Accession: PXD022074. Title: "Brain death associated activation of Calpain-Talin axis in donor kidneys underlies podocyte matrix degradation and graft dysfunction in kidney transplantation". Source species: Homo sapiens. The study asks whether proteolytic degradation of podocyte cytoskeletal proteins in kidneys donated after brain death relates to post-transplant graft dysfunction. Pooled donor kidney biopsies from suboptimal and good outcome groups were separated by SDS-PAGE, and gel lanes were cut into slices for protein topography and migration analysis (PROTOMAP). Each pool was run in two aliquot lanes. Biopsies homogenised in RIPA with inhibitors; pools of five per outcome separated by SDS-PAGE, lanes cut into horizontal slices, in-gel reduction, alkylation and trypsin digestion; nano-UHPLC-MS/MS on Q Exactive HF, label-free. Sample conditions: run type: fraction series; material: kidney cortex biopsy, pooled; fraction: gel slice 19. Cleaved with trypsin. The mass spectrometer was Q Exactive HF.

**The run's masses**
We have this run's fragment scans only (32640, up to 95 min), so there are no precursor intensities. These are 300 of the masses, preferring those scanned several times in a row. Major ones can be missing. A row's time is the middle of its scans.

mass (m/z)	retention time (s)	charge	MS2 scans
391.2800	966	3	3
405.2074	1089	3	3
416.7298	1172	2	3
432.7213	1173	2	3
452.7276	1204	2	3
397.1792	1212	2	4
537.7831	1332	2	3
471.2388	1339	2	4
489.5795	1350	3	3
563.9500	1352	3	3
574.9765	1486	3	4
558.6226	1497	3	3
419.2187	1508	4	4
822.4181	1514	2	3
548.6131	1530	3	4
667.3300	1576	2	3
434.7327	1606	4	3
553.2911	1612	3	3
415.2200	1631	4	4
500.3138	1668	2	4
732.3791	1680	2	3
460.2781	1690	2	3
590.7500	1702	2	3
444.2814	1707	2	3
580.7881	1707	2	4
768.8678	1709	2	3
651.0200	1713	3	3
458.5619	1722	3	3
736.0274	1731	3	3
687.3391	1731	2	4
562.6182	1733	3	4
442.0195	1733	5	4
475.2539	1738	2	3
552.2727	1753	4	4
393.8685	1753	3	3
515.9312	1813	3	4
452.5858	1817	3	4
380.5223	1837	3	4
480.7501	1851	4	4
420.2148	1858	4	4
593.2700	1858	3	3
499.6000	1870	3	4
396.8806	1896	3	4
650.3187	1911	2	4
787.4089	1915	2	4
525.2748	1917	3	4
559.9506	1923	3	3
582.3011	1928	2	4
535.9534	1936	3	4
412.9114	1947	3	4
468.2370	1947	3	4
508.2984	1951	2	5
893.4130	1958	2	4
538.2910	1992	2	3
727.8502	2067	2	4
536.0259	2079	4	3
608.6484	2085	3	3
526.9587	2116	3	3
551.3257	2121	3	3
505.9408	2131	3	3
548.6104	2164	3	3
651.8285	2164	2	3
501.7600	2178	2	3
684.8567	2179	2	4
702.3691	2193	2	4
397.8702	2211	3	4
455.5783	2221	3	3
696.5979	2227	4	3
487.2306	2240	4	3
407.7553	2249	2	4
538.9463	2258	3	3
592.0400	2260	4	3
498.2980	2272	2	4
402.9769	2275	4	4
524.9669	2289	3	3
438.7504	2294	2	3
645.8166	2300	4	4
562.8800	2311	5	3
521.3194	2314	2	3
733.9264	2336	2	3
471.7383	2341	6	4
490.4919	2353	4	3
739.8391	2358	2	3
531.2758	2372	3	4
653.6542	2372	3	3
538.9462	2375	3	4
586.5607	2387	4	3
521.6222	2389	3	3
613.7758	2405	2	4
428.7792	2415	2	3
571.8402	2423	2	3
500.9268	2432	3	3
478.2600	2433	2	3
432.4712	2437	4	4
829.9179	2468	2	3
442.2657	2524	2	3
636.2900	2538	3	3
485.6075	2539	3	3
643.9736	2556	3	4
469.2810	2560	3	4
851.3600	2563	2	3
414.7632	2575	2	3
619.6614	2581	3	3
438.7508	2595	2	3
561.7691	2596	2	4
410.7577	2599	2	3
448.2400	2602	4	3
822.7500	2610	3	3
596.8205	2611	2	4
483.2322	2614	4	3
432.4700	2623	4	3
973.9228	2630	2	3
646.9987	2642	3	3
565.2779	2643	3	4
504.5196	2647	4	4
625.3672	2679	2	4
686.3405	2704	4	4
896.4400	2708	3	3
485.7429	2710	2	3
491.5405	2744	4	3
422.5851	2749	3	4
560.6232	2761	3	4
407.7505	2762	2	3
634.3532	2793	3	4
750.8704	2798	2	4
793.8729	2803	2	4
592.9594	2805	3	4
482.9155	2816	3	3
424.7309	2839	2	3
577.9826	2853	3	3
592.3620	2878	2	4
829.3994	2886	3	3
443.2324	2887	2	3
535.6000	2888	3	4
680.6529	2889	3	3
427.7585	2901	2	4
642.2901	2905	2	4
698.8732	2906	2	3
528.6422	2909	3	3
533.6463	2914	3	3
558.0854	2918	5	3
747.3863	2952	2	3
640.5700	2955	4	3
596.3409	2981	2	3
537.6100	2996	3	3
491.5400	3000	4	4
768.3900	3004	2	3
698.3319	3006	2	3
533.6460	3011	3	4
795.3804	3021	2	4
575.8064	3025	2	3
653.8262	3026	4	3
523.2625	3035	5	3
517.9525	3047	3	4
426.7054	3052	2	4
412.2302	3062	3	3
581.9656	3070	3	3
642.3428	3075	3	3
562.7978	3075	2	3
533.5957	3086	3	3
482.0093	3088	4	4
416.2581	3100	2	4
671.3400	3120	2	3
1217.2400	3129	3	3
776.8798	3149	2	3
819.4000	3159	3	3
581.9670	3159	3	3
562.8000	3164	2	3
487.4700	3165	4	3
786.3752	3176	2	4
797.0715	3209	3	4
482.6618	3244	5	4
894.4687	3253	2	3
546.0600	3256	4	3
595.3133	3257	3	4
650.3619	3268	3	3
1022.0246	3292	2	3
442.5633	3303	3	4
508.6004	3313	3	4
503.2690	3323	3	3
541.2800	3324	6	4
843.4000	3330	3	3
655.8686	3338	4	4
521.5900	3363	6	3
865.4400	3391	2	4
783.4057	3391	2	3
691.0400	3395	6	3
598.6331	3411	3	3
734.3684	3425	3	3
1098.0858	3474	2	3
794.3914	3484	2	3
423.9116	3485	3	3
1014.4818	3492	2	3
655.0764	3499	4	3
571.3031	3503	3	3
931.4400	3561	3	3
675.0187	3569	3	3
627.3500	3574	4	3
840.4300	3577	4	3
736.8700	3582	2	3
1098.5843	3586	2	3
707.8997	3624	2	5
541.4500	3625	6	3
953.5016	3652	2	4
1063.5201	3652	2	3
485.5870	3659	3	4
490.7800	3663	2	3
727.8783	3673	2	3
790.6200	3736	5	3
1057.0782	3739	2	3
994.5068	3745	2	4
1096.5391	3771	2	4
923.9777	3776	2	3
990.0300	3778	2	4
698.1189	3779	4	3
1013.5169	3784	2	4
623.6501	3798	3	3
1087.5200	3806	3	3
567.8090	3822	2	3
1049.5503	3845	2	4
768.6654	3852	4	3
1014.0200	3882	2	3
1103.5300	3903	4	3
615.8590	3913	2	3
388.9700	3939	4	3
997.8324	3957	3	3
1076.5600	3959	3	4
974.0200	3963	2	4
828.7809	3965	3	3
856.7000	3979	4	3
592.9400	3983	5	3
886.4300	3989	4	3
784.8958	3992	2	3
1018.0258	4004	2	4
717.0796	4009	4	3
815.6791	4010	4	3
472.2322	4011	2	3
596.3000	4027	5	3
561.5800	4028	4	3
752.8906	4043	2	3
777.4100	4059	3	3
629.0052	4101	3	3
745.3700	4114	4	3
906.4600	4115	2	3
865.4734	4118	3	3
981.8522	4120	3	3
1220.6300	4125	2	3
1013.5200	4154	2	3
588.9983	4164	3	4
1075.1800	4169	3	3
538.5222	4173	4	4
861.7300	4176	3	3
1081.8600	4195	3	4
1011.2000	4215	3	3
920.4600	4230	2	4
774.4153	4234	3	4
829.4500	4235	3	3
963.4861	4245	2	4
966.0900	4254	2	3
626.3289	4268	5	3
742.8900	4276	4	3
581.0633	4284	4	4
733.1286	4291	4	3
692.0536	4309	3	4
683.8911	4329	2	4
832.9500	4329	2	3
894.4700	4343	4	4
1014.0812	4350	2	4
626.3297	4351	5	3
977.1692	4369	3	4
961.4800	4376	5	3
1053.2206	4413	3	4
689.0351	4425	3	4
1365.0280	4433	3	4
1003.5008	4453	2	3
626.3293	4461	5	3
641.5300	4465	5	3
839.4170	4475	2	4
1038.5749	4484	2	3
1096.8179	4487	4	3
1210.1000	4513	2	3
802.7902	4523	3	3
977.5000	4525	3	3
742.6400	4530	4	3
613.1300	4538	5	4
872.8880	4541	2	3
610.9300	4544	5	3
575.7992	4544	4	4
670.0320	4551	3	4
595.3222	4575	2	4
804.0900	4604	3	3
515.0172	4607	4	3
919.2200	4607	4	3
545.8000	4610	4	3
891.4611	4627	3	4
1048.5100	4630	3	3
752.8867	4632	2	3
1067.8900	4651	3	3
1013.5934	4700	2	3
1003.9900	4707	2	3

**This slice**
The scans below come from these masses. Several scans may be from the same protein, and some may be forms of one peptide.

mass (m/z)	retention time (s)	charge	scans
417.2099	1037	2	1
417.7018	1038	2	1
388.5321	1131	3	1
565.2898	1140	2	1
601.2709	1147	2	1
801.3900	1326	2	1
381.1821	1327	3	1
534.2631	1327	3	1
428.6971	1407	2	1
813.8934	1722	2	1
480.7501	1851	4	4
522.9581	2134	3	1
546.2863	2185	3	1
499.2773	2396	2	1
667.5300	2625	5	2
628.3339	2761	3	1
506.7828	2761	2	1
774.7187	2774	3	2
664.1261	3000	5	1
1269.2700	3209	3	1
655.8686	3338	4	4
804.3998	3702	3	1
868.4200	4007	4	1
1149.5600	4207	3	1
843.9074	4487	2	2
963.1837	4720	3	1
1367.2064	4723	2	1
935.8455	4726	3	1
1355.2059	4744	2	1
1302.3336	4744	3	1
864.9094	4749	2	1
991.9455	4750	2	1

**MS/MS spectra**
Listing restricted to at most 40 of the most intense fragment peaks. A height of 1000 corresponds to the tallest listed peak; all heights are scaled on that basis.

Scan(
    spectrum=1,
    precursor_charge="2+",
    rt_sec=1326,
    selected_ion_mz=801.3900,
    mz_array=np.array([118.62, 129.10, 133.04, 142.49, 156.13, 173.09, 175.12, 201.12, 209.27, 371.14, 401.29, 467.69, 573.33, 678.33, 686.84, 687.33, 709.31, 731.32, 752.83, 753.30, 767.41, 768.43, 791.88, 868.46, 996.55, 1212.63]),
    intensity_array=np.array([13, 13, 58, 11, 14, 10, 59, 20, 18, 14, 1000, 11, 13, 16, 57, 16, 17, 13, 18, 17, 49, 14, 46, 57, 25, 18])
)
Ions assigned: 175.12 y1 +R, 573.33 y5, 767.41 y7 +GH, 868.46 y8 +T, 996.55 y9 +K, 1212.63 y11 +SE, 686.84 y12++ +C[Carbamidomethyl], 371.14 b3-H2O, 201.12 a2, 791.88 precursor-H2O++, 133.04 imm C(cam)
Candidates, best first: {"EVC[Carbamidomethyl]SEKTGHAEVVR at M+1": "99%"}
Protein: Mitochondrial peptide methionine sulfoxide reductase (MSRA, Q9UJ68)

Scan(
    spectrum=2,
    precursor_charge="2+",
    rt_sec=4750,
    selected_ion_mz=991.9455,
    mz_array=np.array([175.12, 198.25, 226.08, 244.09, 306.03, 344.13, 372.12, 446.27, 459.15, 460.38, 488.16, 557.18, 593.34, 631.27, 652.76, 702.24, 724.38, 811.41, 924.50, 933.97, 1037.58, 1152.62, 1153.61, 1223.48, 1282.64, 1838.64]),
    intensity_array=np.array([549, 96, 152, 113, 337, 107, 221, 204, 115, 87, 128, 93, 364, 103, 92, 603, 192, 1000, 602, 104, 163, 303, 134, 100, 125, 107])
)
Ions assigned: 175.12 y1 +R, 446.27 y4 +SAI, 593.34 y5 +F, 724.38 y6 +M, 811.41 y7 +S, 924.50 y8 +L, 1037.58 y9 +I, 372.12 b3 +C[Pyro-carbamidomethyl]DL, 459.15 b4 +S, 702.24 b6 +NE, 344.13 a3, 226.08 int NE-H2O, 244.09 int NE, 488.16 int NEED
Candidates, best first: {"C[Pyro-carbamidomethyl]DLSNEEDILSMFSAIR": "70%"}
Protein: Dehydrogenase/reductase SDR family member 11 (DHRS11, Q6UWP2), if the peptide is right

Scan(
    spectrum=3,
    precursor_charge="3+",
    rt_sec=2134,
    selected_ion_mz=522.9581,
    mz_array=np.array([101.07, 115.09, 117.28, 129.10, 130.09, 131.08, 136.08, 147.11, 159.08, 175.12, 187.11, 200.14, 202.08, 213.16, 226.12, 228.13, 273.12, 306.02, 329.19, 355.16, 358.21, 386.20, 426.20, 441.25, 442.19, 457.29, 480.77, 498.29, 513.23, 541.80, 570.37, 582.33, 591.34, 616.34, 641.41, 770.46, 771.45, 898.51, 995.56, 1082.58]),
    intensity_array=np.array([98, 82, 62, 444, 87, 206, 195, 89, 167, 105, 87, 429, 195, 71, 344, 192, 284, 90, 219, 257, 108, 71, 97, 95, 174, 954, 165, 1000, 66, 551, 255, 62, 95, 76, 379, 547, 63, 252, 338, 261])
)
Ions assigned: 147.11 y1 +K, 457.29 y4 +PGR, 570.37 y5 +L, 641.41 y6 +A, 770.46 y7 +E, 898.51 y8 +Q, 995.56 y9 +P, 498.29 y9++, 541.80 y10++ +S, 591.34 y11++ +V, 159.08 b2 +AS, 273.12 b3 +N, 386.20 b4 +I, 129.10 y1-H2O, 130.09 y1-NH3, 441.25 y8-NH3++, 582.33 y11-H2O++, 131.08 a2, 358.21 a4, 187.11 int VS, 200.14 int NI-CO, 202.08 int SN, 213.16 int IV, 226.12 int PQ, 228.13 int NI, 355.16 int PQE, 426.20 int PQEA, 442.19 int SPQE, 101.07 imm Q
Candidates, best first: {"ASNIVSPQEALPGRK": "99%"}
Protein: Mitochondrial peptide methionine sulfoxide reductase (MSRA, Q9UJ68)

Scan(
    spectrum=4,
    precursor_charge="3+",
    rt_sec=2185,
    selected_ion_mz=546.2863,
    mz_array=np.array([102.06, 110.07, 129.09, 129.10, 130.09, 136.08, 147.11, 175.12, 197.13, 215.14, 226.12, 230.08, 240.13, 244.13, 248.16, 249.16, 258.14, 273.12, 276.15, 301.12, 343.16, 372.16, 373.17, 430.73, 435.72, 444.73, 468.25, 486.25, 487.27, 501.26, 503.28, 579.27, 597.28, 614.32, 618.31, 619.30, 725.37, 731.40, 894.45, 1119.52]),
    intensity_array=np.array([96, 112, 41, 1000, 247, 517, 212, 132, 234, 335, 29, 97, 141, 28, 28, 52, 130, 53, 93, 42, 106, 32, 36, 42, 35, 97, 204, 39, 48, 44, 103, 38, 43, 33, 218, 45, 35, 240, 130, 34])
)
Ions assigned: 147.11 y1 +K, 276.15 y2 +E, 503.28 y4 +NL, 618.31 y5 +D, 731.40 y6 +I, 894.45 y7 +Y, 486.25 b4, 129.10 y1-H2O, 130.09 y1-NH3, 258.14 y2-H2O, 468.25 b4-H2O, 597.28 b5-H2O, 725.37 b6-H2O, 444.73 b7-H2O++, 501.26 b8-H2O++, 102.06 a1, 215.14 a2, 230.08 int DN, 244.13 int KD, 343.16 int IDN, 373.17 int KDE, 136.08 imm Y
Candidates, best first: {"EIKDEKYIDNLEK": "99%"}
Protein: Integrin alpha-6 (ITGA6, P23229)

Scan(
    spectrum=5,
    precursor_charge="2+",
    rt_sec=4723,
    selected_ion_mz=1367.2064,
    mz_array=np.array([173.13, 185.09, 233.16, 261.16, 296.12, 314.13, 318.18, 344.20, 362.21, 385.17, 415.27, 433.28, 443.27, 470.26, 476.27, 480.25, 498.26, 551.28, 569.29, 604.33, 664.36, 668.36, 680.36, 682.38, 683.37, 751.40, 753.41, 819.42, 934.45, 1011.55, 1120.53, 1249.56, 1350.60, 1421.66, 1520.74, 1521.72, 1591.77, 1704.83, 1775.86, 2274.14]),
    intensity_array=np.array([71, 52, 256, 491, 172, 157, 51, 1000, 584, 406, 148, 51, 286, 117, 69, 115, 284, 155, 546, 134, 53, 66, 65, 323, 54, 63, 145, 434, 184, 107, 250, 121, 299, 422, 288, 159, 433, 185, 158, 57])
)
Ions assigned: 476.27 y4, 604.33 y5 +Q, 819.42 y7 +SQ, 934.45 y8 +D, 1120.53 y9 +W, 1249.56 y10 +E, 1350.60 y11 +T, 1421.66 y12 +A, 1520.74 y13 +V, 1591.77 y14 +A, 1704.83 y15 +I, 1775.86 y16 +A, 261.16 b2 +LF, 362.21 b3 +T, 344.20 b3-H2O, 443.27 b4-H2O, 1011.55 b10-H2O, 233.16 a2, 185.09 int PS, 296.12 int PSE-H2O, 314.13 int PSE, 385.17 int PSEA, 498.26 int PSEAL, 569.29 int PSEALA
Candidates, best first: {"LFTVPSEALAIAVATEWDSQQDTIK": "99%"}
Protein: ATP synthase mitochondrial F1 complex assembly factor 2 (ATPAF2, Q8N5M1)

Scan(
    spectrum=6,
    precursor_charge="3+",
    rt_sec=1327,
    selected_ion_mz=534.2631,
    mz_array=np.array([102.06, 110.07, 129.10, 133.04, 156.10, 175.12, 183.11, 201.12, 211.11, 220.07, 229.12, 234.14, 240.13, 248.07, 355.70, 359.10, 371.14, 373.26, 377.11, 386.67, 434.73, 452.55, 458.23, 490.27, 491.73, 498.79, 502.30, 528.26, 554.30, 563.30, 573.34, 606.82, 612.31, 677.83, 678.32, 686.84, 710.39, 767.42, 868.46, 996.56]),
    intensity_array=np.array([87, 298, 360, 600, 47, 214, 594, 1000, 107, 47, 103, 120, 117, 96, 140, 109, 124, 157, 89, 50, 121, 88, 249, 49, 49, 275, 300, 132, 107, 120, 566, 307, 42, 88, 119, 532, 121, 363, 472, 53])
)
Ions assigned: 175.12 y1 +R, 373.26 y3 +VV, 502.30 y4 +E, 573.34 y5 +A, 710.39 y6 +H, 355.70 y6++, 767.42 y7 +G, 868.46 y8 +T, 434.73 y8++, 996.56 y9 +K, 498.79 y9++, 563.30 y10++ +E, 606.82 y11++ +S, 686.84 y12++ +C[Carbamidomethyl], 458.23 y12+++, 229.12 b2 +EV, 490.27 y9-NH3++, 554.30 y10-H2O++, 677.83 y12-H2O++, 678.32 y12-NH3++, 211.11 b2-H2O, 371.14 b3-H2O, 102.06 a1, 201.12 a2, 528.26 precursor-H2O+++, 220.07 int C[Carbamidomethyl]S-CO, 248.07 int C[Carbamidomethyl]S, 359.10 int C[Carbamidomethyl]SE-H2O, 377.11 int C[Carbamidomethyl]SE, 110.07 imm H, 133.04 imm C(cam)
Candidates, best first: {"EVC[Carbamidomethyl]SEKTGHAEVVR": "99%"}
Protein: Mitochondrial peptide methionine sulfoxide reductase (MSRA, Q9UJ68)

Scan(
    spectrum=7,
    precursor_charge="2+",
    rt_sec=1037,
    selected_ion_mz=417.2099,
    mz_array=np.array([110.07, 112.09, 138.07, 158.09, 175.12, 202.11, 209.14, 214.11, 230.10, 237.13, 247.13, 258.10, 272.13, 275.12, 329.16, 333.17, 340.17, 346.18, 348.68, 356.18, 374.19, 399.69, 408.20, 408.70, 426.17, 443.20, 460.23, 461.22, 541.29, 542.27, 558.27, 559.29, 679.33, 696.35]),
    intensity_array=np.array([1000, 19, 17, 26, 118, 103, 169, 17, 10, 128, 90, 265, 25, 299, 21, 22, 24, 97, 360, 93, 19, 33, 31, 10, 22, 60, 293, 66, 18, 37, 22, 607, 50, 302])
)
Ions assigned: 175.12 y1 +R, 346.18 y3 +GN, 460.23 y4 +N, 559.29 y5 +V, 696.35 y6 +H, 348.68 y6++, 275.12 b2 +HH, 374.19 b3 +V, 158.09 y1-NH3, 272.13 y2-NH3, 329.16 y3-NH3, 443.20 y4-NH3, 542.27 y5-NH3, 679.33 y6-NH3, 340.17 y6-NH3++, 356.18 b3-H2O, 247.13 a2, 408.20 precursor-H2O++, 408.70 precursor-NH3++, 209.14 int HV-CO, 237.13 int HV, 110.07 imm H, 112.09 imm R-NH3
Candidates, best first: {"HHVNGNR": "99%"}
Protein: Mitochondrial peptide methionine sulfoxide reductase (MSRA, Q9UJ68)

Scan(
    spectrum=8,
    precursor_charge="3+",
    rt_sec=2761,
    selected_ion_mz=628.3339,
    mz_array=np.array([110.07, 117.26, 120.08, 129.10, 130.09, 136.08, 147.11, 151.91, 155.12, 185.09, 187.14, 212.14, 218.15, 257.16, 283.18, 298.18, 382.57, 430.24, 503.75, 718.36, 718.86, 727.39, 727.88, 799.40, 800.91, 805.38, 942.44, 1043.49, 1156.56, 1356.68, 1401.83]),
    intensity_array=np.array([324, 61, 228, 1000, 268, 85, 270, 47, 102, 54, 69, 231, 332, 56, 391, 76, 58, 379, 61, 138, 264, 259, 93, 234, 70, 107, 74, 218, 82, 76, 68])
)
Ions assigned: 147.11 y1 +K, 218.15 y2 +A, 805.38 y7, 942.44 y8 +H, 1043.49 y9 +T, 1156.56 y10 +L, 1356.68 y12 +SL, 800.91 y14++ +FP, 283.18 b3 +[Delta:H(2)C(2)]-AGK, 430.24 b4 +F, 718.36 b13++, 129.10 y1-H2O, 130.09 y1-NH3, 718.86 y13-NH3++, 185.09 int PS, 298.18 int PSL, 110.07 imm H, 120.08 imm F
Candidates, best first: {"[Delta:H(2)C(2)]-AGKFPSLLTHNENMVAK": "90%"}
Protein: Large ribosomal subunit protein uL1 (RPL10A, P62906)

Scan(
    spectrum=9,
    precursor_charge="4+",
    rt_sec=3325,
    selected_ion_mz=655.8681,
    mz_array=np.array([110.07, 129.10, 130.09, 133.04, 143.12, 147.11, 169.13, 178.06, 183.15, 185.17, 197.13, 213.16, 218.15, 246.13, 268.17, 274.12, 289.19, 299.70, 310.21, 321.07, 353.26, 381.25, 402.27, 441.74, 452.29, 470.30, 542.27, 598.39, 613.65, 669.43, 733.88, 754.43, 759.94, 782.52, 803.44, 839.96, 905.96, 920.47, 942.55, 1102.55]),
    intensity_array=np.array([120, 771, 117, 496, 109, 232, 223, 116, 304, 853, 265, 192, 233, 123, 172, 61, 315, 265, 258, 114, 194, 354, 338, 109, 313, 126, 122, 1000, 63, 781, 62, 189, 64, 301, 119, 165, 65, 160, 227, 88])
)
Ions assigned: 147.11 y1 +K, 218.15 y2 +A, 289.19 y3 +A, 402.27 y4 +L, 598.39 y6 +PV, 299.70 y6++, 669.43 y7 +A, 782.52 y8 +I, 942.55 y9 +C[Carbamidomethyl], 803.44 y22+++, 213.16 b2 +VL, 470.30 b4 +KE, 754.43 b6 +FH, 441.74 b7++ +Q, 759.94 b14++, 839.96 b15++ +C[Carbamidomethyl], 613.65 b16+++ +C[Carbamidomethyl], 129.10 y1-H2O, 130.09 y1-NH3, 452.29 b4-H2O, 185.17 a2, 169.13 int PV-CO, 197.13 int PV, 246.13 int LC[Carbamidomethyl]-CO, 268.17 int PIG, 274.12 int LC[Carbamidomethyl], 310.21 int PVL, 321.07 int C[Carbamidomethyl]C[Carbamidomethyl], 381.25 int PIGL, 542.27 int KEFH, 110.07 imm H, 133.04 imm C(cam)
Candidates, best first: {"VLKEFHQAGKPIGLC[Carbamidomethyl]C[Carbamidomethyl]IAPVLAAK": "99%"}
Protein: Glutamine amidotransferase-like class 1 domain-containing protein 3, mitochondrial (GATD3, P0DPI2)

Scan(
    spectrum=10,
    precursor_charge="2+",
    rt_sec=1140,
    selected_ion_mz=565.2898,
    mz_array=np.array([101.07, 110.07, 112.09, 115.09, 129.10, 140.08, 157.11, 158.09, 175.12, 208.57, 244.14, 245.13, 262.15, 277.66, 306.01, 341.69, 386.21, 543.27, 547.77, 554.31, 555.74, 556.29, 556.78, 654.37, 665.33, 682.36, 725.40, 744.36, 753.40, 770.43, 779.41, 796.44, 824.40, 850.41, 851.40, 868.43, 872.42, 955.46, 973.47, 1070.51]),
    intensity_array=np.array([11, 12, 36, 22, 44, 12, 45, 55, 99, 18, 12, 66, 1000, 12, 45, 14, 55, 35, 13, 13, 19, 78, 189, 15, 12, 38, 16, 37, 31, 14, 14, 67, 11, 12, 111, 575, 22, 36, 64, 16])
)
Ions assigned: 175.12 y1 +R, 262.15 y2 +S, 744.36 y7, 872.42 y9 +GA, 973.47 y10 +T, 386.21 b4, 554.31 b6 +PA, 277.66 b6++, 682.36 b7 +Q, 341.69 b7++, 753.40 b8 +A, 868.43 b9 +D, 955.46 b10 +S, 157.11 y1-H2O, 158.09 y1-NH3, 244.14 y2-H2O, 245.13 y2-NH3, 665.33 b7-NH3, 850.41 b9-H2O, 851.40 b9-NH3, 654.37 a7, 725.40 a8, 556.29 precursor-H2O++, 556.78 precursor-NH3++, 101.07 imm Q, 112.09 imm R-NH3
Candidates, best first: {"RTGAPAQADSR": "99%"}
Protein: Transcription factor BTF3 (BTF3, P20290)

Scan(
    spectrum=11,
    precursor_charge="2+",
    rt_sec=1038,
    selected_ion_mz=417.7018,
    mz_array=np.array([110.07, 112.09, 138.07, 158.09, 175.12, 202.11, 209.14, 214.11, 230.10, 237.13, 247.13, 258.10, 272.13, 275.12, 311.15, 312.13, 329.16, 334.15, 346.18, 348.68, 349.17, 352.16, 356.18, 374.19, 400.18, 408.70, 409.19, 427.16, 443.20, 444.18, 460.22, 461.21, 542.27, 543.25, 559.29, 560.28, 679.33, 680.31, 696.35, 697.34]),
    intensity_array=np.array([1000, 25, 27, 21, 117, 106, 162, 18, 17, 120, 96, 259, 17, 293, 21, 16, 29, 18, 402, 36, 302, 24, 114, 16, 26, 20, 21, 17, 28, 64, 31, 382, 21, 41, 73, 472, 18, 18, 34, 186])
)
Compared with scan 7, this peptide measures about 0.98 Da heavier. Shared peaks include that scan's b2, b3, y1 and y3. Moved by the same mass, divided by the ion's charge: scan 7's y4 to 461.21, y5 to 560.28, y6 to 697.34, y6++ to 349.17.
Ions assigned: 175.12 y1 +R, 346.18 y3 +GN, 461.21 y4 +N[Deamidated], 560.28 y5 +V, 697.34 y6 +H, 349.17 y6++, 275.12 b2 +HH, 374.19 b3 +V, 158.09 y1-NH3, 272.13 y2-NH3, 329.16 y3-NH3, 443.20 y4-H2O, 444.18 y4-NH3, 543.25 y5-NH3, 680.31 y6-NH3, 356.18 b3-H2O, 247.13 a2, 408.70 precursor-H2O++, 209.14 int HV-CO, 237.13 int HV, 352.16 int HVN[Deamidated], 110.07 imm H, 112.09 imm R-NH3
Candidates, best first: {"HHVN[Deamidated]GNR": "90%"}
Protein: Mitochondrial peptide methionine sulfoxide reductase (MSRA, Q9UJ68)

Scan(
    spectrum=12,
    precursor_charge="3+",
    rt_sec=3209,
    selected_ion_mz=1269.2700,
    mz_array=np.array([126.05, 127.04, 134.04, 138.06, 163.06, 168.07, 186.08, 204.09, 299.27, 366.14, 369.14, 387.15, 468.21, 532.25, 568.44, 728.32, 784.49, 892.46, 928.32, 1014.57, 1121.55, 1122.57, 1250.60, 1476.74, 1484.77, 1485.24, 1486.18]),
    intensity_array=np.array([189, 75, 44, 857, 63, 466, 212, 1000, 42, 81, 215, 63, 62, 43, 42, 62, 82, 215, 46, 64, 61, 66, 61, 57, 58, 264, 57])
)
Ions assigned: none made
Candidates, best first: not identified

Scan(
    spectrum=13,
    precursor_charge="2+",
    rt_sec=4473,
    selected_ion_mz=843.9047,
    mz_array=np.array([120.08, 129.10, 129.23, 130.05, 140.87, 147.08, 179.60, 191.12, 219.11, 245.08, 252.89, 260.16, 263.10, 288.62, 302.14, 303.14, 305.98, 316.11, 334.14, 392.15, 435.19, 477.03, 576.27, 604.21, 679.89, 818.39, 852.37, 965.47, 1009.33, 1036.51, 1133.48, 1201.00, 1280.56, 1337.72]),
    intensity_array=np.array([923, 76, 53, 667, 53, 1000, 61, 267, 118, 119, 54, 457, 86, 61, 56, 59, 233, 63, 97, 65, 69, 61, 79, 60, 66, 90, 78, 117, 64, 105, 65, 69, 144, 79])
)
Ions assigned: 147.08 y1 +Q, 260.16 y2 +L, 219.11 b2 +FA, 334.14 b3 +D, 852.37 b7, 965.47 b8 +L, 1036.51 b9 +A, 1280.56 b11 +ED, 130.05 y1-NH3, 818.39 y7-NH3, 191.12 a2, 245.08 int DE, 263.10 int DF, 316.11 int ADE, 392.15 int DEF, 120.08 imm F
Candidates, best first: {"FADEFNKLAEDFLQ": "99%"}
Protein: Serine hydrolase BPHL (BPHL, Q86WA6)

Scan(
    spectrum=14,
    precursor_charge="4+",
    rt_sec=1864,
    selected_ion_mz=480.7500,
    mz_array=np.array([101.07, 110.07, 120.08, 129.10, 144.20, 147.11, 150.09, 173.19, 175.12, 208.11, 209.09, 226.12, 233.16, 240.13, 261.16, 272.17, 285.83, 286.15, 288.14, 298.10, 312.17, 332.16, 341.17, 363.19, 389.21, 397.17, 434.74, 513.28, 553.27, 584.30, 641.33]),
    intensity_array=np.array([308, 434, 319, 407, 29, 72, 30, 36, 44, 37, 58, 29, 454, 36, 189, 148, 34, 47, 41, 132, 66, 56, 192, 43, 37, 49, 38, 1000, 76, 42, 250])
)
Ions assigned: 147.11 y1 +K, 261.16 y2 +N, 434.74 y7++, 584.30 y10++ +VEA, 298.10 b2 +HC[Carbamidomethyl], 397.17 b3 +V, 129.10 y1-H2O, 101.07 imm Q, 110.07 imm H
Candidates, best first: {"HC[Carbamidomethyl]VKEVVEAHVDQKNK": "90%"}
Protein: Glutamine amidotransferase-like class 1 domain-containing protein 3, mitochondrial (GATD3, P0DPI2)

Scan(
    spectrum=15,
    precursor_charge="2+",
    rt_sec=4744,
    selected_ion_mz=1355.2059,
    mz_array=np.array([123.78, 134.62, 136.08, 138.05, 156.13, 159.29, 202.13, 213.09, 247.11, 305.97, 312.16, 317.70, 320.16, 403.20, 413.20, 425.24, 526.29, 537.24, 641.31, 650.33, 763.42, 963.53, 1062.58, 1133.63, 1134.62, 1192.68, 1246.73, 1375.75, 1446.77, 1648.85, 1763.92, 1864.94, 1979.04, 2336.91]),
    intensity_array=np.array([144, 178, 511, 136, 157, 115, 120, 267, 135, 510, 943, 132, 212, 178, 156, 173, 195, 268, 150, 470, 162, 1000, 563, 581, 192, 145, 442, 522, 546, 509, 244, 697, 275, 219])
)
Ions assigned: 537.24 y4, 650.33 y5 +L, 763.42 y6 +L, 963.53 y8 +SL, 1062.58 y9 +V, 1133.63 y10 +A, 1246.73 y11 +L, 1375.75 y12 +E, 1446.77 y13 +A, 1763.92 y16 +DTT, 1864.94 y17 +T, 320.16 b3 +VGY, 403.20 b4-H2O, 213.09 int PD, 312.16 int PDV, 413.20 int TPDV, 425.24 int PDVL, 526.29 int PDVLT, 641.31 int PDVLTD, 136.08 imm Y
Candidates, best first: {"VGYTPDVLTDTTAELAVSLLLTTC[Carbamidomethyl]R": "99%"}
Protein: Glyoxylate reductase/hydroxypyruvate reductase (GRHPR, Q9UBQ7)

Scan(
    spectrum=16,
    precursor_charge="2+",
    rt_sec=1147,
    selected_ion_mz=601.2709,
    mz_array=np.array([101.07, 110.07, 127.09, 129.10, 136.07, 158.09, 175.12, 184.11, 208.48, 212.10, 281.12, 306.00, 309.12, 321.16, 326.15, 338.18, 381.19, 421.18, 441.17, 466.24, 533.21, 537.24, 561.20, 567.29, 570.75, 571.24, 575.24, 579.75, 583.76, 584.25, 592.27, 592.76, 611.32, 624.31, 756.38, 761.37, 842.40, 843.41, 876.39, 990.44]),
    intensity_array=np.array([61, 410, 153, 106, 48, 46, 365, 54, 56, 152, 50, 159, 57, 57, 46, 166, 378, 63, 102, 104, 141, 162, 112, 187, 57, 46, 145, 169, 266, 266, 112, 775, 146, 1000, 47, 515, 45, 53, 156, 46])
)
Ions assigned: 175.12 y1 +R, 338.18 y2 +Y, 466.24 y3 +Q, 567.29 y4 +T, 624.31 y5 +G, 761.37 y6 +H, 381.19 y6++, 876.39 y7 +D, 990.44 y8 +N, 212.10 b2 +[Delta:H(2)C(2)]-QG, 326.15 b3 +N, 441.17 b4 +D, 158.09 y1-NH3, 321.16 y2-NH3, 309.12 b3-NH3, 561.20 b5-NH3, 127.09 a1, 184.11 a2, 592.27 precursor-H2O++, 592.76 precursor-NH3++, 101.07 imm Q, 110.07 imm H, 136.07 imm Y
Candidates, best first: {"[Delta:H(2)C(2)]-QGNDHGTQYR": "75%"}
Protein: Mitochondrial peptide methionine sulfoxide reductase (MSRA, Q9UJ68), if the peptide is right

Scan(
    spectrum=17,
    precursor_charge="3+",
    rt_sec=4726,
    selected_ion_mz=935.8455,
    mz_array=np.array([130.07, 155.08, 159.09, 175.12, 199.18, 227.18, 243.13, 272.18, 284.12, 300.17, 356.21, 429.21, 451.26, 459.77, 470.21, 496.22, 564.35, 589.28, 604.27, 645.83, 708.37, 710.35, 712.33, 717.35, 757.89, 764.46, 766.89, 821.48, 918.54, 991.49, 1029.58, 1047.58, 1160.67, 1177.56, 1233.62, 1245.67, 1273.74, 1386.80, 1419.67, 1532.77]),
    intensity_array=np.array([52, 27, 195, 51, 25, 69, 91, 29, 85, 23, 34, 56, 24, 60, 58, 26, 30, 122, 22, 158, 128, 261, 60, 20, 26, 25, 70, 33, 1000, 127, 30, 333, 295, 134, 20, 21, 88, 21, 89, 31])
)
Ions assigned: 175.12 y1 +R, 564.35 y4 +YIL, 764.46 y6 +SL, 821.48 y7 +G, 918.54 y8 +P, 459.77 y8++, 1047.58 y9 +E, 1160.67 y10 +L, 1273.74 y11 +L, 451.26 b4, 708.37 b6 +QE, 991.49 b9 +PGE, 1177.56 b10 +W, 589.28 b10++, 645.83 b11++ +L, 1419.67 b12 +E, 710.35 b12++, 1532.77 b13 +L, 766.89 b13++, 1029.58 y9-H2O, 757.89 b13-H2O++, 155.08 int PG, 199.18 int LL-CO, 227.18 int LL, 243.13 int LE, 272.18 int WL-CO, 284.12 int EPG, 300.17 int WL, 356.21 int LEL, 429.21 int EWL, 712.33 int PGEWLE, 159.09 imm W
Candidates, best first: {"LVHTQEPGEWLELLLEPGSLYILR": "99%"}
Protein: Alpha-ketoglutarate-dependent dioxygenase alkB homolog 7, mitochondrial (ALKBH7, Q9BT30)

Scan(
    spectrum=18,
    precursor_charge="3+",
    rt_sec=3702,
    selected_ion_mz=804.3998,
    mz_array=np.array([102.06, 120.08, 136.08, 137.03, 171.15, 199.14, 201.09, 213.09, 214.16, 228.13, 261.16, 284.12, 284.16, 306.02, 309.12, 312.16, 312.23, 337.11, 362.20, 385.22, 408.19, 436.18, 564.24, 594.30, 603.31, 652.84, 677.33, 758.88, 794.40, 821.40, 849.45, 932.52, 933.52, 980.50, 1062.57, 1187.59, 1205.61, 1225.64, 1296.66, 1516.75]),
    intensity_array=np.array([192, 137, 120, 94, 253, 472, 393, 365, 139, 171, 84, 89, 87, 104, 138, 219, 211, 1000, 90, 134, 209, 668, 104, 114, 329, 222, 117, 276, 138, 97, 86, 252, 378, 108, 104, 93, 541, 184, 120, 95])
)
Ions assigned: 385.22 y3 +HTK, 849.45 y7, 980.50 y8 +M, 1205.61 y10 +PQ, 603.31 y10++, 652.84 y11++ +V, 1516.75 y13 +PD, 758.88 y13++, 794.40 y14++ +A, 337.11 b4, 436.18 b5 +V, 564.24 b6 +Q, 677.33 b7 +I, 1187.59 y10-H2O, 594.30 y10-H2O++, 309.12 a4, 408.19 a5, 213.09 int PD, 228.13 int VQ, 261.16 int IF, 284.12 int APD, 312.16 int PDV, 120.08 imm F
Candidates, best first: {"GGAEVQIFAPDVPQMHVIDHTK and a sodium ion in place of a proton (+21.982 Da), position not fixed by the fragments": "90%"}
Protein: Glutamine amidotransferase-like class 1 domain-containing protein 3, mitochondrial (GATD3, P0DPI2)

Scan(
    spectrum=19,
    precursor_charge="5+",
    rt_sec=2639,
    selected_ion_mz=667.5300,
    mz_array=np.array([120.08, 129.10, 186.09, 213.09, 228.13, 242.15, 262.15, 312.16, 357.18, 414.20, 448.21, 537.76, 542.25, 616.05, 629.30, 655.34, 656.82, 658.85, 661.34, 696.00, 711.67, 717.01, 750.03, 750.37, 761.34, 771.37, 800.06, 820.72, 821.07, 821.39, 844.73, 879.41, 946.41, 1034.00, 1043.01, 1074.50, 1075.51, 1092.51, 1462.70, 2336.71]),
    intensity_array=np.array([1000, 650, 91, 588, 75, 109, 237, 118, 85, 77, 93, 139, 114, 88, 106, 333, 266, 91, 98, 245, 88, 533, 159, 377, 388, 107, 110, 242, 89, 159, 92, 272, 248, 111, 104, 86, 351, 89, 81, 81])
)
Ions assigned: 262.15 y2 +SR, 448.21 y4 +GE, 761.34 y7 +PSE, 946.41 y9 +GQ, 1074.50 y10 +K, 537.76 y10++, 656.82 y12++ +HT, 717.01 y19+++, 750.03 y20+++ +V, 820.72 y22+++ +PD, 1092.51 y30+++, 186.09 b3 +GGA, 414.20 b5 +EV, 542.25 b6 +Q, 655.34 b7 +I, 1462.70 b28-H2O++, 213.09 int PD, 228.13 int VQ, 242.15 int QI, 312.16 int PDV, 357.18 int EVQ, 120.08 imm F, 750.37 y20+++ 13C, 1075.51 y10 13C
Candidates, best first: {"GGAEVQIFAPDVPQM[Oxidation]HVIDHTKGQPSEGESR at M+1": "60%", "GGAEVQIFAPDVPQ[Deamidated]M[Oxidation]HVIDHTKGQPSEGESR": "30%"}
Protein: Glutamine amidotransferase-like class 1 domain-containing protein 3, mitochondrial (GATD3, P0DPI2)

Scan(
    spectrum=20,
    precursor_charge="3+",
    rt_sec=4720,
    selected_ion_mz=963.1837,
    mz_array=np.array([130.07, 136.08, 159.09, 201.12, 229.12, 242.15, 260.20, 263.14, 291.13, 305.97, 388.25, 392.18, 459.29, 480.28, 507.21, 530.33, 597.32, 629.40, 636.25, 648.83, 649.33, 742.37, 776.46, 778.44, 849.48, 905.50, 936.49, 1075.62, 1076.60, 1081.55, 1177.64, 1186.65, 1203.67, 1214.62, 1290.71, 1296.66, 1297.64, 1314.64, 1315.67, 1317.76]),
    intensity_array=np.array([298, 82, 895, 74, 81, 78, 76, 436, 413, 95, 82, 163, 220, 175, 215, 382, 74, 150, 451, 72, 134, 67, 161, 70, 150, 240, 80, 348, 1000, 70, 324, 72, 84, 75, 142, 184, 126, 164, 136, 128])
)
Ions assigned: 260.20 y2 +LK, 388.25 y3 +Q, 459.29 y4 +A, 530.33 y5 +A, 629.40 y6 +V, 776.46 y7 +F, 905.50 y8 +E, 1075.62 y10 +GI, 1203.67 y11 +Q, 229.12 b2 +EV, 778.44 b7, 849.48 b8 +A, 1186.65 y11-NH3, 1296.66 b12-H2O, 1297.64 b12-NH3, 648.83 b12-H2O++, 742.37 b13-NH3++, 201.12 a2, 242.15 int LQ, 136.08 imm Y, 159.09 imm W
Candidates, best first: {"EVLVSHLASYNTWALQGIEFVAAQLK": "90%"}
Protein: ATP synthase mitochondrial F1 complex assembly factor 2 (ATPAF2, Q8N5M1)

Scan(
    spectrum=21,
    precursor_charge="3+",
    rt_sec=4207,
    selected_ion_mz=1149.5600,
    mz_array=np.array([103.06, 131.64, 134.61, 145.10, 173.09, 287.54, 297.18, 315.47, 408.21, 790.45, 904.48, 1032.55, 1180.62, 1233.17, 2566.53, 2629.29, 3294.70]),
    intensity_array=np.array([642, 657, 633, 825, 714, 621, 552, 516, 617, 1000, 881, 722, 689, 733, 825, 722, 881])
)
Ions assigned: 790.45 y6, 904.48 y7 +N, 1032.55 y8 +Q, 173.09 b2 +TA, 145.10 a2
Candidates, best first: {"TAVSC[Carbamidomethyl]LSQNDWKLDVATDNFFQNPELYIR at M+2": "45%", "TAVSC[Carbamidomethyl]LSQNDWKLDVATDN[Deamidated]FFQNPELYIR at M+1": "5%"}
Protein: DCN1-like protein 1 (DCUN1D1, Q96GG9), if the peptide is right

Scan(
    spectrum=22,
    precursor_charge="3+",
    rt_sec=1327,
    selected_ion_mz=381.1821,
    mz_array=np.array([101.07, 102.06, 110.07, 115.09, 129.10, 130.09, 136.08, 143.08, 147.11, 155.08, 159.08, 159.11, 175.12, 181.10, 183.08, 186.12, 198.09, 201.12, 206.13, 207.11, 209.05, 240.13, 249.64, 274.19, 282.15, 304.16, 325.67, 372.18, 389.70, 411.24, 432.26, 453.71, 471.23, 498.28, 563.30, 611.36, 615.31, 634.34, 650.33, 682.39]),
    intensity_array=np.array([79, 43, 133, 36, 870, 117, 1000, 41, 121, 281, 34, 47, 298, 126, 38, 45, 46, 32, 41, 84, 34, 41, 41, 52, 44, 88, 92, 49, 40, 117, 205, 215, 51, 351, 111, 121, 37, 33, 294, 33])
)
Ions assigned: 175.12 y1 +R, 304.16 y2 +E, 432.26 y3 +K, 563.30 y4 +M, 282.15 y4++, 650.33 y5 +S, 325.67 y5++, 389.70 y6++ +Q, 471.23 y7++ +Y, 183.08 b2-H2O, 102.06 a1, 101.07 imm Q, 136.08 imm Y
Candidates, best first: {"EAYQSMKER": "99%"}
Protein: Dehydrogenase/reductase SDR family member 11 (DHRS11, Q6UWP2)

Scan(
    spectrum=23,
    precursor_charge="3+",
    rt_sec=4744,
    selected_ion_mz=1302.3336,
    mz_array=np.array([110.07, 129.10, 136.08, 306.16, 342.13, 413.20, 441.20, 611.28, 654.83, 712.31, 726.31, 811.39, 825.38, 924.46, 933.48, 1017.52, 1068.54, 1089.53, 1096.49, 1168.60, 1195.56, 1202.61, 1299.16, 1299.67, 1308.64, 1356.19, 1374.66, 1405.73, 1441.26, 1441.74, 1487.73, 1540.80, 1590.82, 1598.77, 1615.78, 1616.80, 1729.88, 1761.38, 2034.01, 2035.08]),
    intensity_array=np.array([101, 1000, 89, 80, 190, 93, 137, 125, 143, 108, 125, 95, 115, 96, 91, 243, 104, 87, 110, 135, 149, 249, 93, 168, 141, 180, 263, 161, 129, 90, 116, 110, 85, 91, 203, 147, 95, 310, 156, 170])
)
Ions assigned: 1089.53 y9, 1202.61 y10 +I, 1374.66 y12 +GD, 1487.73 y13 +I, 933.48 y16++ +HIQ, 2034.01 y18 +PA, 1017.52 y18++, 1299.16 y23++, 1540.80 y28++, 611.28 b5, 726.31 b6 +D, 825.38 b7 +V, 1096.49 b10 +AEA, 1195.56 b11 +V, 1308.64 b12 +I, 654.83 b12++, 1598.77 y14-NH3, 924.46 y16-H2O++, 342.13 int PED, 441.20 int PEDV, 110.07 imm H, 136.08 imm Y, 1299.67 y23++ 13C
Candidates, best first: {"C[Pyro-carbamidomethyl]LKPEDVAEAVIYVLSTPAHIQIGDIQMRPTEQVT": "35%"}
Protein: Dehydrogenase/reductase SDR family member 11 (DHRS11, Q6UWP2), if the peptide is right

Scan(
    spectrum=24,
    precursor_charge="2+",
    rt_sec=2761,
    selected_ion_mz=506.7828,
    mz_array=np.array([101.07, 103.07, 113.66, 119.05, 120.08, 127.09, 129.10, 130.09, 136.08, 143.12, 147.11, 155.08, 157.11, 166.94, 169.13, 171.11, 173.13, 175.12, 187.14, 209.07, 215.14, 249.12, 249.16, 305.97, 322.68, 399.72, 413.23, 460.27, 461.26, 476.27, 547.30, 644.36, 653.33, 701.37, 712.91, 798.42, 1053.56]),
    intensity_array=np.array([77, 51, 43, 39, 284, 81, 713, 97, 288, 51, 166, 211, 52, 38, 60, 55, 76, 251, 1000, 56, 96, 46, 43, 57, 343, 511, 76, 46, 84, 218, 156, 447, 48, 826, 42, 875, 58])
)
Ions assigned: 175.12 y1 +R, 460.27 y3 +WV, 547.30 y4 +S, 644.36 y5 +P, 322.68 y5++, 701.37 y6 +G, 798.42 y7 +P, 399.72 y7++, 215.14 b2 +TL, 157.11 y1-H2O, 187.14 a2, 127.09 int PG-CO, 155.08 int PG
Candidates, best first: {"TLPGPSWVR": "99%"}
Protein: Alpha-ketoglutarate-dependent dioxygenase alkB homolog 7, mitochondrial (ALKBH7, Q9BT30)

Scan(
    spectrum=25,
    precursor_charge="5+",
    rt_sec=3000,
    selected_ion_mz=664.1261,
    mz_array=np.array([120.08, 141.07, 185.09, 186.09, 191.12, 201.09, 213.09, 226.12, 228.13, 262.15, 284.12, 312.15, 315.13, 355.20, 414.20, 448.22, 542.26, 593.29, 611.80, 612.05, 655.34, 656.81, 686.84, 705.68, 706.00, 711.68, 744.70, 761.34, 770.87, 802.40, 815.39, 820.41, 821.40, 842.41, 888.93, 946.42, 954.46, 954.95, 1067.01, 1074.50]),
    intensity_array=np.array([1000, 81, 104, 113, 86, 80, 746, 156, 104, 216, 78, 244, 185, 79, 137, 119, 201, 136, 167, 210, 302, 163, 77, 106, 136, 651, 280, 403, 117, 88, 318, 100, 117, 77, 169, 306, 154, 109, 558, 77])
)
Ions assigned: 262.15 y2 +SR, 448.22 y4 +GE, 761.34 y7 +PSE, 946.42 y9 +GQ, 1074.50 y10 +K, 656.81 y12++ +HT, 770.87 y14++ +ID, 820.41 y15++ +V, 954.46 y17++ +MH, 1067.01 y19++ +PQ, 711.68 y19+++, 744.70 y20+++ +V, 815.39 y22+++ +PD, 186.09 b3 +GGA, 315.13 b4 +E, 414.20 b5 +V, 542.26 b6 +Q, 655.34 b7 +I, 802.40 b8 +F, 888.93 b17++, 185.09 int PS, 201.09 int AE, 213.09 int PD, 226.12 int PQ, 228.13 int VQ, 284.12 int APD, 312.15 int PDV, 593.29 int PQMHV, 120.08 imm F
Candidates, best first: {"GGAEVQIFAPDVPQMHVIDHTKGQPSEGESR": "99%"}
Protein: Glutamine amidotransferase-like class 1 domain-containing protein 3, mitochondrial (GATD3, P0DPI2)

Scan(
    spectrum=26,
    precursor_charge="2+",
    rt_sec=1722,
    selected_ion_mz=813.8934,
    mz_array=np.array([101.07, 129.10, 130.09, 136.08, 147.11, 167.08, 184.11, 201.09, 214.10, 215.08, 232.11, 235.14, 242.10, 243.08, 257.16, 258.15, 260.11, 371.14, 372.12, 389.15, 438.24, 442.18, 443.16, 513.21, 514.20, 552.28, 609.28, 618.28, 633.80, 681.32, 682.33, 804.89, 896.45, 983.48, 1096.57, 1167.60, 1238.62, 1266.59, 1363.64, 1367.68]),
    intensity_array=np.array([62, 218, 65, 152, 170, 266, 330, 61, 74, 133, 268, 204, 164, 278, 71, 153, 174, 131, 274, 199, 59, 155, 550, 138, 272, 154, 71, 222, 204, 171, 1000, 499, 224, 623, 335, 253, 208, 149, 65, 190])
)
Ions assigned: 147.11 y1 +K, 438.24 y3 +YQ, 552.28 y4 +N, 681.32 y5 +E, 896.45 y7 +SK, 983.48 y8 +S, 1096.57 y9 +L, 1167.60 y10 +A, 1238.62 y11 +A, 1367.68 y12 +E, 260.11 b2 +QM, 389.15 b3 +E, 129.10 y1-H2O, 130.09 y1-NH3, 257.16 y2-H2O, 258.15 y2-NH3, 242.10 b2-H2O, 243.08 b2-NH3, 371.14 b3-H2O, 372.12 b3-NH3, 442.18 b4-H2O, 443.16 b4-NH3, 513.21 b5-H2O, 514.20 b5-NH3, 101.07 a1, 232.11 a2, 804.89 precursor-H2O++, 201.09 int EA, 136.08 imm Y
Candidates, best first: {"QMEAALSSKENYQK": "99%"}
Protein: Mitochondrial peptide methionine sulfoxide reductase (MSRA, Q9UJ68)

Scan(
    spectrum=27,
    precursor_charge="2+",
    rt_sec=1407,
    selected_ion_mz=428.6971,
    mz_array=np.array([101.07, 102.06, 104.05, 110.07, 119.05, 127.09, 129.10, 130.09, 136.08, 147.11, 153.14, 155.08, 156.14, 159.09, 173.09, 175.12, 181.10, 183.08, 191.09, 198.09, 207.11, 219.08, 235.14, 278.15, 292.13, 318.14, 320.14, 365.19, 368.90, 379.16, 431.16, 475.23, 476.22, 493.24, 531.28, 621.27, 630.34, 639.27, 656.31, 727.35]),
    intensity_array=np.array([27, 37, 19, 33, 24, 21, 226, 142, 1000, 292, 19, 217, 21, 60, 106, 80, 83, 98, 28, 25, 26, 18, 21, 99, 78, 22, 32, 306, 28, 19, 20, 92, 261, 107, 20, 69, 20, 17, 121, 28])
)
Against scan 22, this peptide measures about 285.14 Da lighter. Shifted by that mass: scan 22's y3 to 147.11 (y1 here), y4 to 278.15 (y2 here), y5 to 365.19 (y3 here).
Ions assigned: 147.11 y1 +K, 278.15 y2 +M, 365.19 y3 +S, 493.24 y4 +Q, 656.31 y5 +Y, 727.35 y6 +A, 129.10 y1-H2O, 130.09 y1-NH3, 475.23 y4-H2O, 476.22 y4-NH3, 320.14 y5-NH3++, 183.08 b2-H2O, 102.06 a1, 173.09 a2, 191.09 int SM-CO, 219.08 int SM, 292.13 int YQ, 379.16 int YQS, 101.07 imm Q, 104.05 imm M, 136.08 imm Y
Candidates, best first: {"EAYQSMK": "99%"}
Protein: Dehydrogenase/reductase SDR family member 11 (DHRS11, Q6UWP2)

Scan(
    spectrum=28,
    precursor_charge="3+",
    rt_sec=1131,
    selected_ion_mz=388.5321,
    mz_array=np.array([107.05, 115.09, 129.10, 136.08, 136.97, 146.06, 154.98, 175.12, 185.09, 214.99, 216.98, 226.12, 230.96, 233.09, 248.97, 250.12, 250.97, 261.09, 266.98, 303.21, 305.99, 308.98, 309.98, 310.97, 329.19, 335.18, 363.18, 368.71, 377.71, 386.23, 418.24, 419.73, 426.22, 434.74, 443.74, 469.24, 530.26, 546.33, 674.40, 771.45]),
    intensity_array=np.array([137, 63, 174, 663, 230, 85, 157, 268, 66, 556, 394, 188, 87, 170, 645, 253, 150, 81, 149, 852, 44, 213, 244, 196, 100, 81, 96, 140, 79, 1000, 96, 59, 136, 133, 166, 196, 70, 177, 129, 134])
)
Ions assigned: 175.12 y1 +R, 303.21 y2 +K, 418.24 y3 +D, 546.33 y4 +K, 674.40 y5 +Q, 771.45 y6 +P, 386.23 y6++, 443.74 y7++ +D, 329.19 y5-NH3++, 377.71 y6-NH3++, 434.74 y7-H2O++, 261.09 b2-NH3, 250.12 a2, 226.12 int PQ, 469.24 int DPQK, 136.08 imm Y
Candidates, best first: {"NYDPQKDKR": "99%"}
Protein: Large ribosomal subunit protein uL1 (RPL10A, P62906)

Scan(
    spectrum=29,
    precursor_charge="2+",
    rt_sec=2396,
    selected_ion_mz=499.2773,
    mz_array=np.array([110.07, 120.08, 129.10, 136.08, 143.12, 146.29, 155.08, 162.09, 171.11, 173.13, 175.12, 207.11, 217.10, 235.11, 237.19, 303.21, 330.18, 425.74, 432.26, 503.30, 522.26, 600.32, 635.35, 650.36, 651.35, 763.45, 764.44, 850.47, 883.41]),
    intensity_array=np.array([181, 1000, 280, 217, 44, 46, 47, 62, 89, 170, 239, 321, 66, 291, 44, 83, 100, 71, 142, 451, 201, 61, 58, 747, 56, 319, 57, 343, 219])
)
Ions assigned: 303.21 y2 +RK, 432.26 y3 +E, 503.30 y4 +A, 650.36 y5 +F, 763.45 y6 +L, 850.47 y7 +S, 425.74 y7++, 235.11 b2 +FS, 129.10 y1-H2O, 217.10 b2-H2O, 330.18 b3-H2O, 207.11 a2, 120.08 imm F
Candidates, best first: {"FSLFAERK": "99%"}
Protein: Integrin alpha-6 (ITGA6, P23229)

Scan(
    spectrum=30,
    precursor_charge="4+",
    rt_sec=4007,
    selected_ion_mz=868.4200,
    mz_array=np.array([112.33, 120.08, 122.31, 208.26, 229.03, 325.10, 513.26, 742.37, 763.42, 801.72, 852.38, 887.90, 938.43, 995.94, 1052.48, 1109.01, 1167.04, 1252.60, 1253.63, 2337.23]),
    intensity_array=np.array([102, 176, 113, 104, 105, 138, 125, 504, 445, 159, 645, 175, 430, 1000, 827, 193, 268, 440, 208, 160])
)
Ions assigned: 852.38 y14++, 887.90 y15++ +A, 938.43 y16++ +T, 995.94 y17++ +D, 1052.48 y18++ +L, 742.37 b6, 1252.60 b11, 120.08 imm F
Candidates, best first: {"IRIDDEPANLDILDTAGQAEFTAMRDQYMR at M+2": "60%"}
Protein: GTP-binding protein Rit1 (RIT1, Q92963), if the peptide is right

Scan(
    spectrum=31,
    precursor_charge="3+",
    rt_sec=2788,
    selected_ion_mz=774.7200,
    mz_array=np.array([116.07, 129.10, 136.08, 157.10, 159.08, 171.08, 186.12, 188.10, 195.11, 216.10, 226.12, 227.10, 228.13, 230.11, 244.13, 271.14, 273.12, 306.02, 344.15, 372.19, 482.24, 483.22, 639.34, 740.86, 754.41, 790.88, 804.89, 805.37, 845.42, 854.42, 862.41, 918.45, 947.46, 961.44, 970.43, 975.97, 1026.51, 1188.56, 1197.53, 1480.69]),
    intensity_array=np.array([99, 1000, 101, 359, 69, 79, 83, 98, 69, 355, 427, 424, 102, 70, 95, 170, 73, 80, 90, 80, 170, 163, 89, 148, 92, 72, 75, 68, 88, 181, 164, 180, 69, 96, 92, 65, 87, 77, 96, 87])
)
Ions assigned: 116.07 y1 +P, 244.13 y2 +Q, 754.41 y7, 862.41 y15++, 947.46 y17++ +AV, 975.97 y18++ +G, 1026.51 y19++ +T, 157.10 b2 +GV, 271.14 b3 +N, 372.19 b4 +T, 226.12 y2-H2O, 227.10 y2-NH3, 639.34 y6-H2O, 482.24 b6-H2O, 483.22 b6-NH3, 129.10 a2, 159.08 int TG, 186.12 int GK, 188.10 int NT-CO, 216.10 int NT, 228.13 int VQ, 230.11 int TGA, 273.12 int NTG, 344.15 int NTGA, 136.08 imm Y
Candidates, best first: {"GVNTGAVGSYIYDRDPEGKVQP": "90%"}
Protein: Cysteine-rich protein 2 (CRIP2, P52943)

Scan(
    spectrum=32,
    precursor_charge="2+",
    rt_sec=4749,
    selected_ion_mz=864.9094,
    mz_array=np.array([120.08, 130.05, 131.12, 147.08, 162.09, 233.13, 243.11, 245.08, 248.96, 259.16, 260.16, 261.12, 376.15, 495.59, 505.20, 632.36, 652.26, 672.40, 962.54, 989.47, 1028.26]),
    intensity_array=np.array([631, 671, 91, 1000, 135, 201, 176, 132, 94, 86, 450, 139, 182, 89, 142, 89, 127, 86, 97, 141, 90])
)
Ions assigned: 147.08 y1 +Q, 260.16 y2 +L, 261.12 b2 +[Acetyl]-FA, 376.15 b3 +D, 505.20 b4 +E, 652.26 b5 +F, 130.05 y1-NH3, 243.11 b2-H2O, 989.47 b8-H2O, 162.09 a1, 233.13 a2, 245.08 int DE, 120.08 imm F
Candidates, best first: {"[Acetyl]-FADEFNKLAEDFLQ": "40%"}
Protein: Serine hydrolase BPHL (BPHL, Q86WA6), if the peptide is right

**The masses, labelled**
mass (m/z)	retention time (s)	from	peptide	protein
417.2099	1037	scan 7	HHVNGNR	MSRA
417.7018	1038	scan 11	HHVN[Deamidated]GNR	MSRA
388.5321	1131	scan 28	NYDPQKDKR	RPL10A
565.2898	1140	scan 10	RTGAPAQADSR	BTF3
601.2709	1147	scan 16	[Delta:H(2)C(2)]-QGNDHGTQYR (uncertain)	MSRA, if the peptide is right
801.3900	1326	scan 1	EVC[Carbamidomethyl]SEKTGHAEVVR at M+1	MSRA
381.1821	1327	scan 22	EAYQSMKER	DHRS11
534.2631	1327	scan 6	EVC[Carbamidomethyl]SEKTGHAEVVR	MSRA
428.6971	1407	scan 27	EAYQSMK	DHRS11
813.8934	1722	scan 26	QMEAALSSKENYQK	MSRA
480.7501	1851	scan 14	HC[Carbamidomethyl]VKEVVEAHVDQKNK	GATD3
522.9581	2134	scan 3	ASNIVSPQEALPGRK	MSRA
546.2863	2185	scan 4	EIKDEKYIDNLEK	ITGA6
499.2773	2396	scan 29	FSLFAERK	ITGA6
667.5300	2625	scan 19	GGAEVQIFAPDVPQM[Oxidation]HVIDHTKGQPSEGESR at M+1 (uncertain)	GATD3
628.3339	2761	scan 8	[Delta:H(2)C(2)]-AGKFPSLLTHNENMVAK	RPL10A
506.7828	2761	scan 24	TLPGPSWVR	ALKBH7
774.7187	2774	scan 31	GVNTGAVGSYIYDRDPEGKVQP	CRIP2
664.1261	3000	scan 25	GGAEVQIFAPDVPQMHVIDHTKGQPSEGESR	GATD3
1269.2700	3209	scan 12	not assigned	-
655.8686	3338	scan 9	VLKEFHQAGKPIGLC[Carbamidomethyl]C[Carbamidomethyl]IAPVLAAK	GATD3
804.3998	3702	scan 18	GGAEVQIFAPDVPQMHVIDHTK + a sodium ion in place of a proton (+21.982 Da) (site open)	GATD3
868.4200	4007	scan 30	IRIDDEPANLDILDTAGQAEFTAMRDQYMR at M+2 (uncertain)	RIT1, if the peptide is right
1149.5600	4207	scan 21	TAVSC[Carbamidomethyl]LSQNDWKLDVATDNFFQNPELYIR at M+2 (only a guess)	DCUN1D1, if the peptide is right
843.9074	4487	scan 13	FADEFNKLAEDFLQ	BPHL
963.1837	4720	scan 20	EVLVSHLASYNTWALQGIEFVAAQLK	ATPAF2
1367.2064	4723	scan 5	LFTVPSEALAIAVATEWDSQQDTIK	ATPAF2
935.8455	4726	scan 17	LVHTQEPGEWLELLLEPGSLYILR	ALKBH7
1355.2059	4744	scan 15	VGYTPDVLTDTTAELAVSLLLTTC[Carbamidomethyl]R	GRHPR
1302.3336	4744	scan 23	C[Pyro-carbamidomethyl]LKPEDVAEAVIYVLSTPAHIQIGDIQMRPTEQVT (only a guess)	DHRS11, if the peptide is right
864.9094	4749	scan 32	[Acetyl]-FADEFNKLAEDFLQ (only a guess)	BPHL, if the peptide is right
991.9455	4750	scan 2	C[Pyro-carbamidomethyl]DLSNEEDILSMFSAIR (uncertain)	DHRS11, if the peptide is right

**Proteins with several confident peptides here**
- Scans 1, 3, 6, 7, 11 and 26: 4 peptides of Mitochondrial peptide methionine sulfoxide reductase (MSRA, Q9UJ68). These scans cover residues 27-41, 50-56, 107-120 and 168-181 of its 235 residues. Scan 16 may belong here too.
- Scans 4 and 29: 2 peptides of Integrin alpha-6 (ITGA6, P23229). These scans cover residues 954-961 and 1104-1116 of its 1130 residues.
- Scans 5 and 20: 2 peptides of ATP synthase mitochondrial F1 complex assembly factor 2 (ATPAF2, Q8N5M1). These scans cover residues 78-102 and 190-215 of its 289 residues.
- Scans 8 and 28: 2 peptides of Large ribosomal subunit protein uL1 (RPL10A, P62906). These scans cover residues 40-48 and 131-147 of its 217 residues.
- Scans 9, 14, 18, 19 and 25: 4 peptides of Glutamine amidotransferase-like class 1 domain-containing protein 3, mitochondrial (GATD3, P0DPI2). These scans cover residues 73-103, 162-185 and 220-235 of its 268 residues.
- Scans 17 and 24: 2 peptides of Alpha-ketoglutarate-dependent dioxygenase alkB homolog 7, mitochondrial (ALKBH7, Q9BT30). These scans cover residues 11-19 and 145-168 of its 221 residues.
- Scans 22 and 27: 2 peptides of Dehydrogenase/reductase SDR family member 11 (DHRS11, Q6UWP2). These scans cover residues 131-139 of its 260 residues. Scans 2 and 23 may belong here too.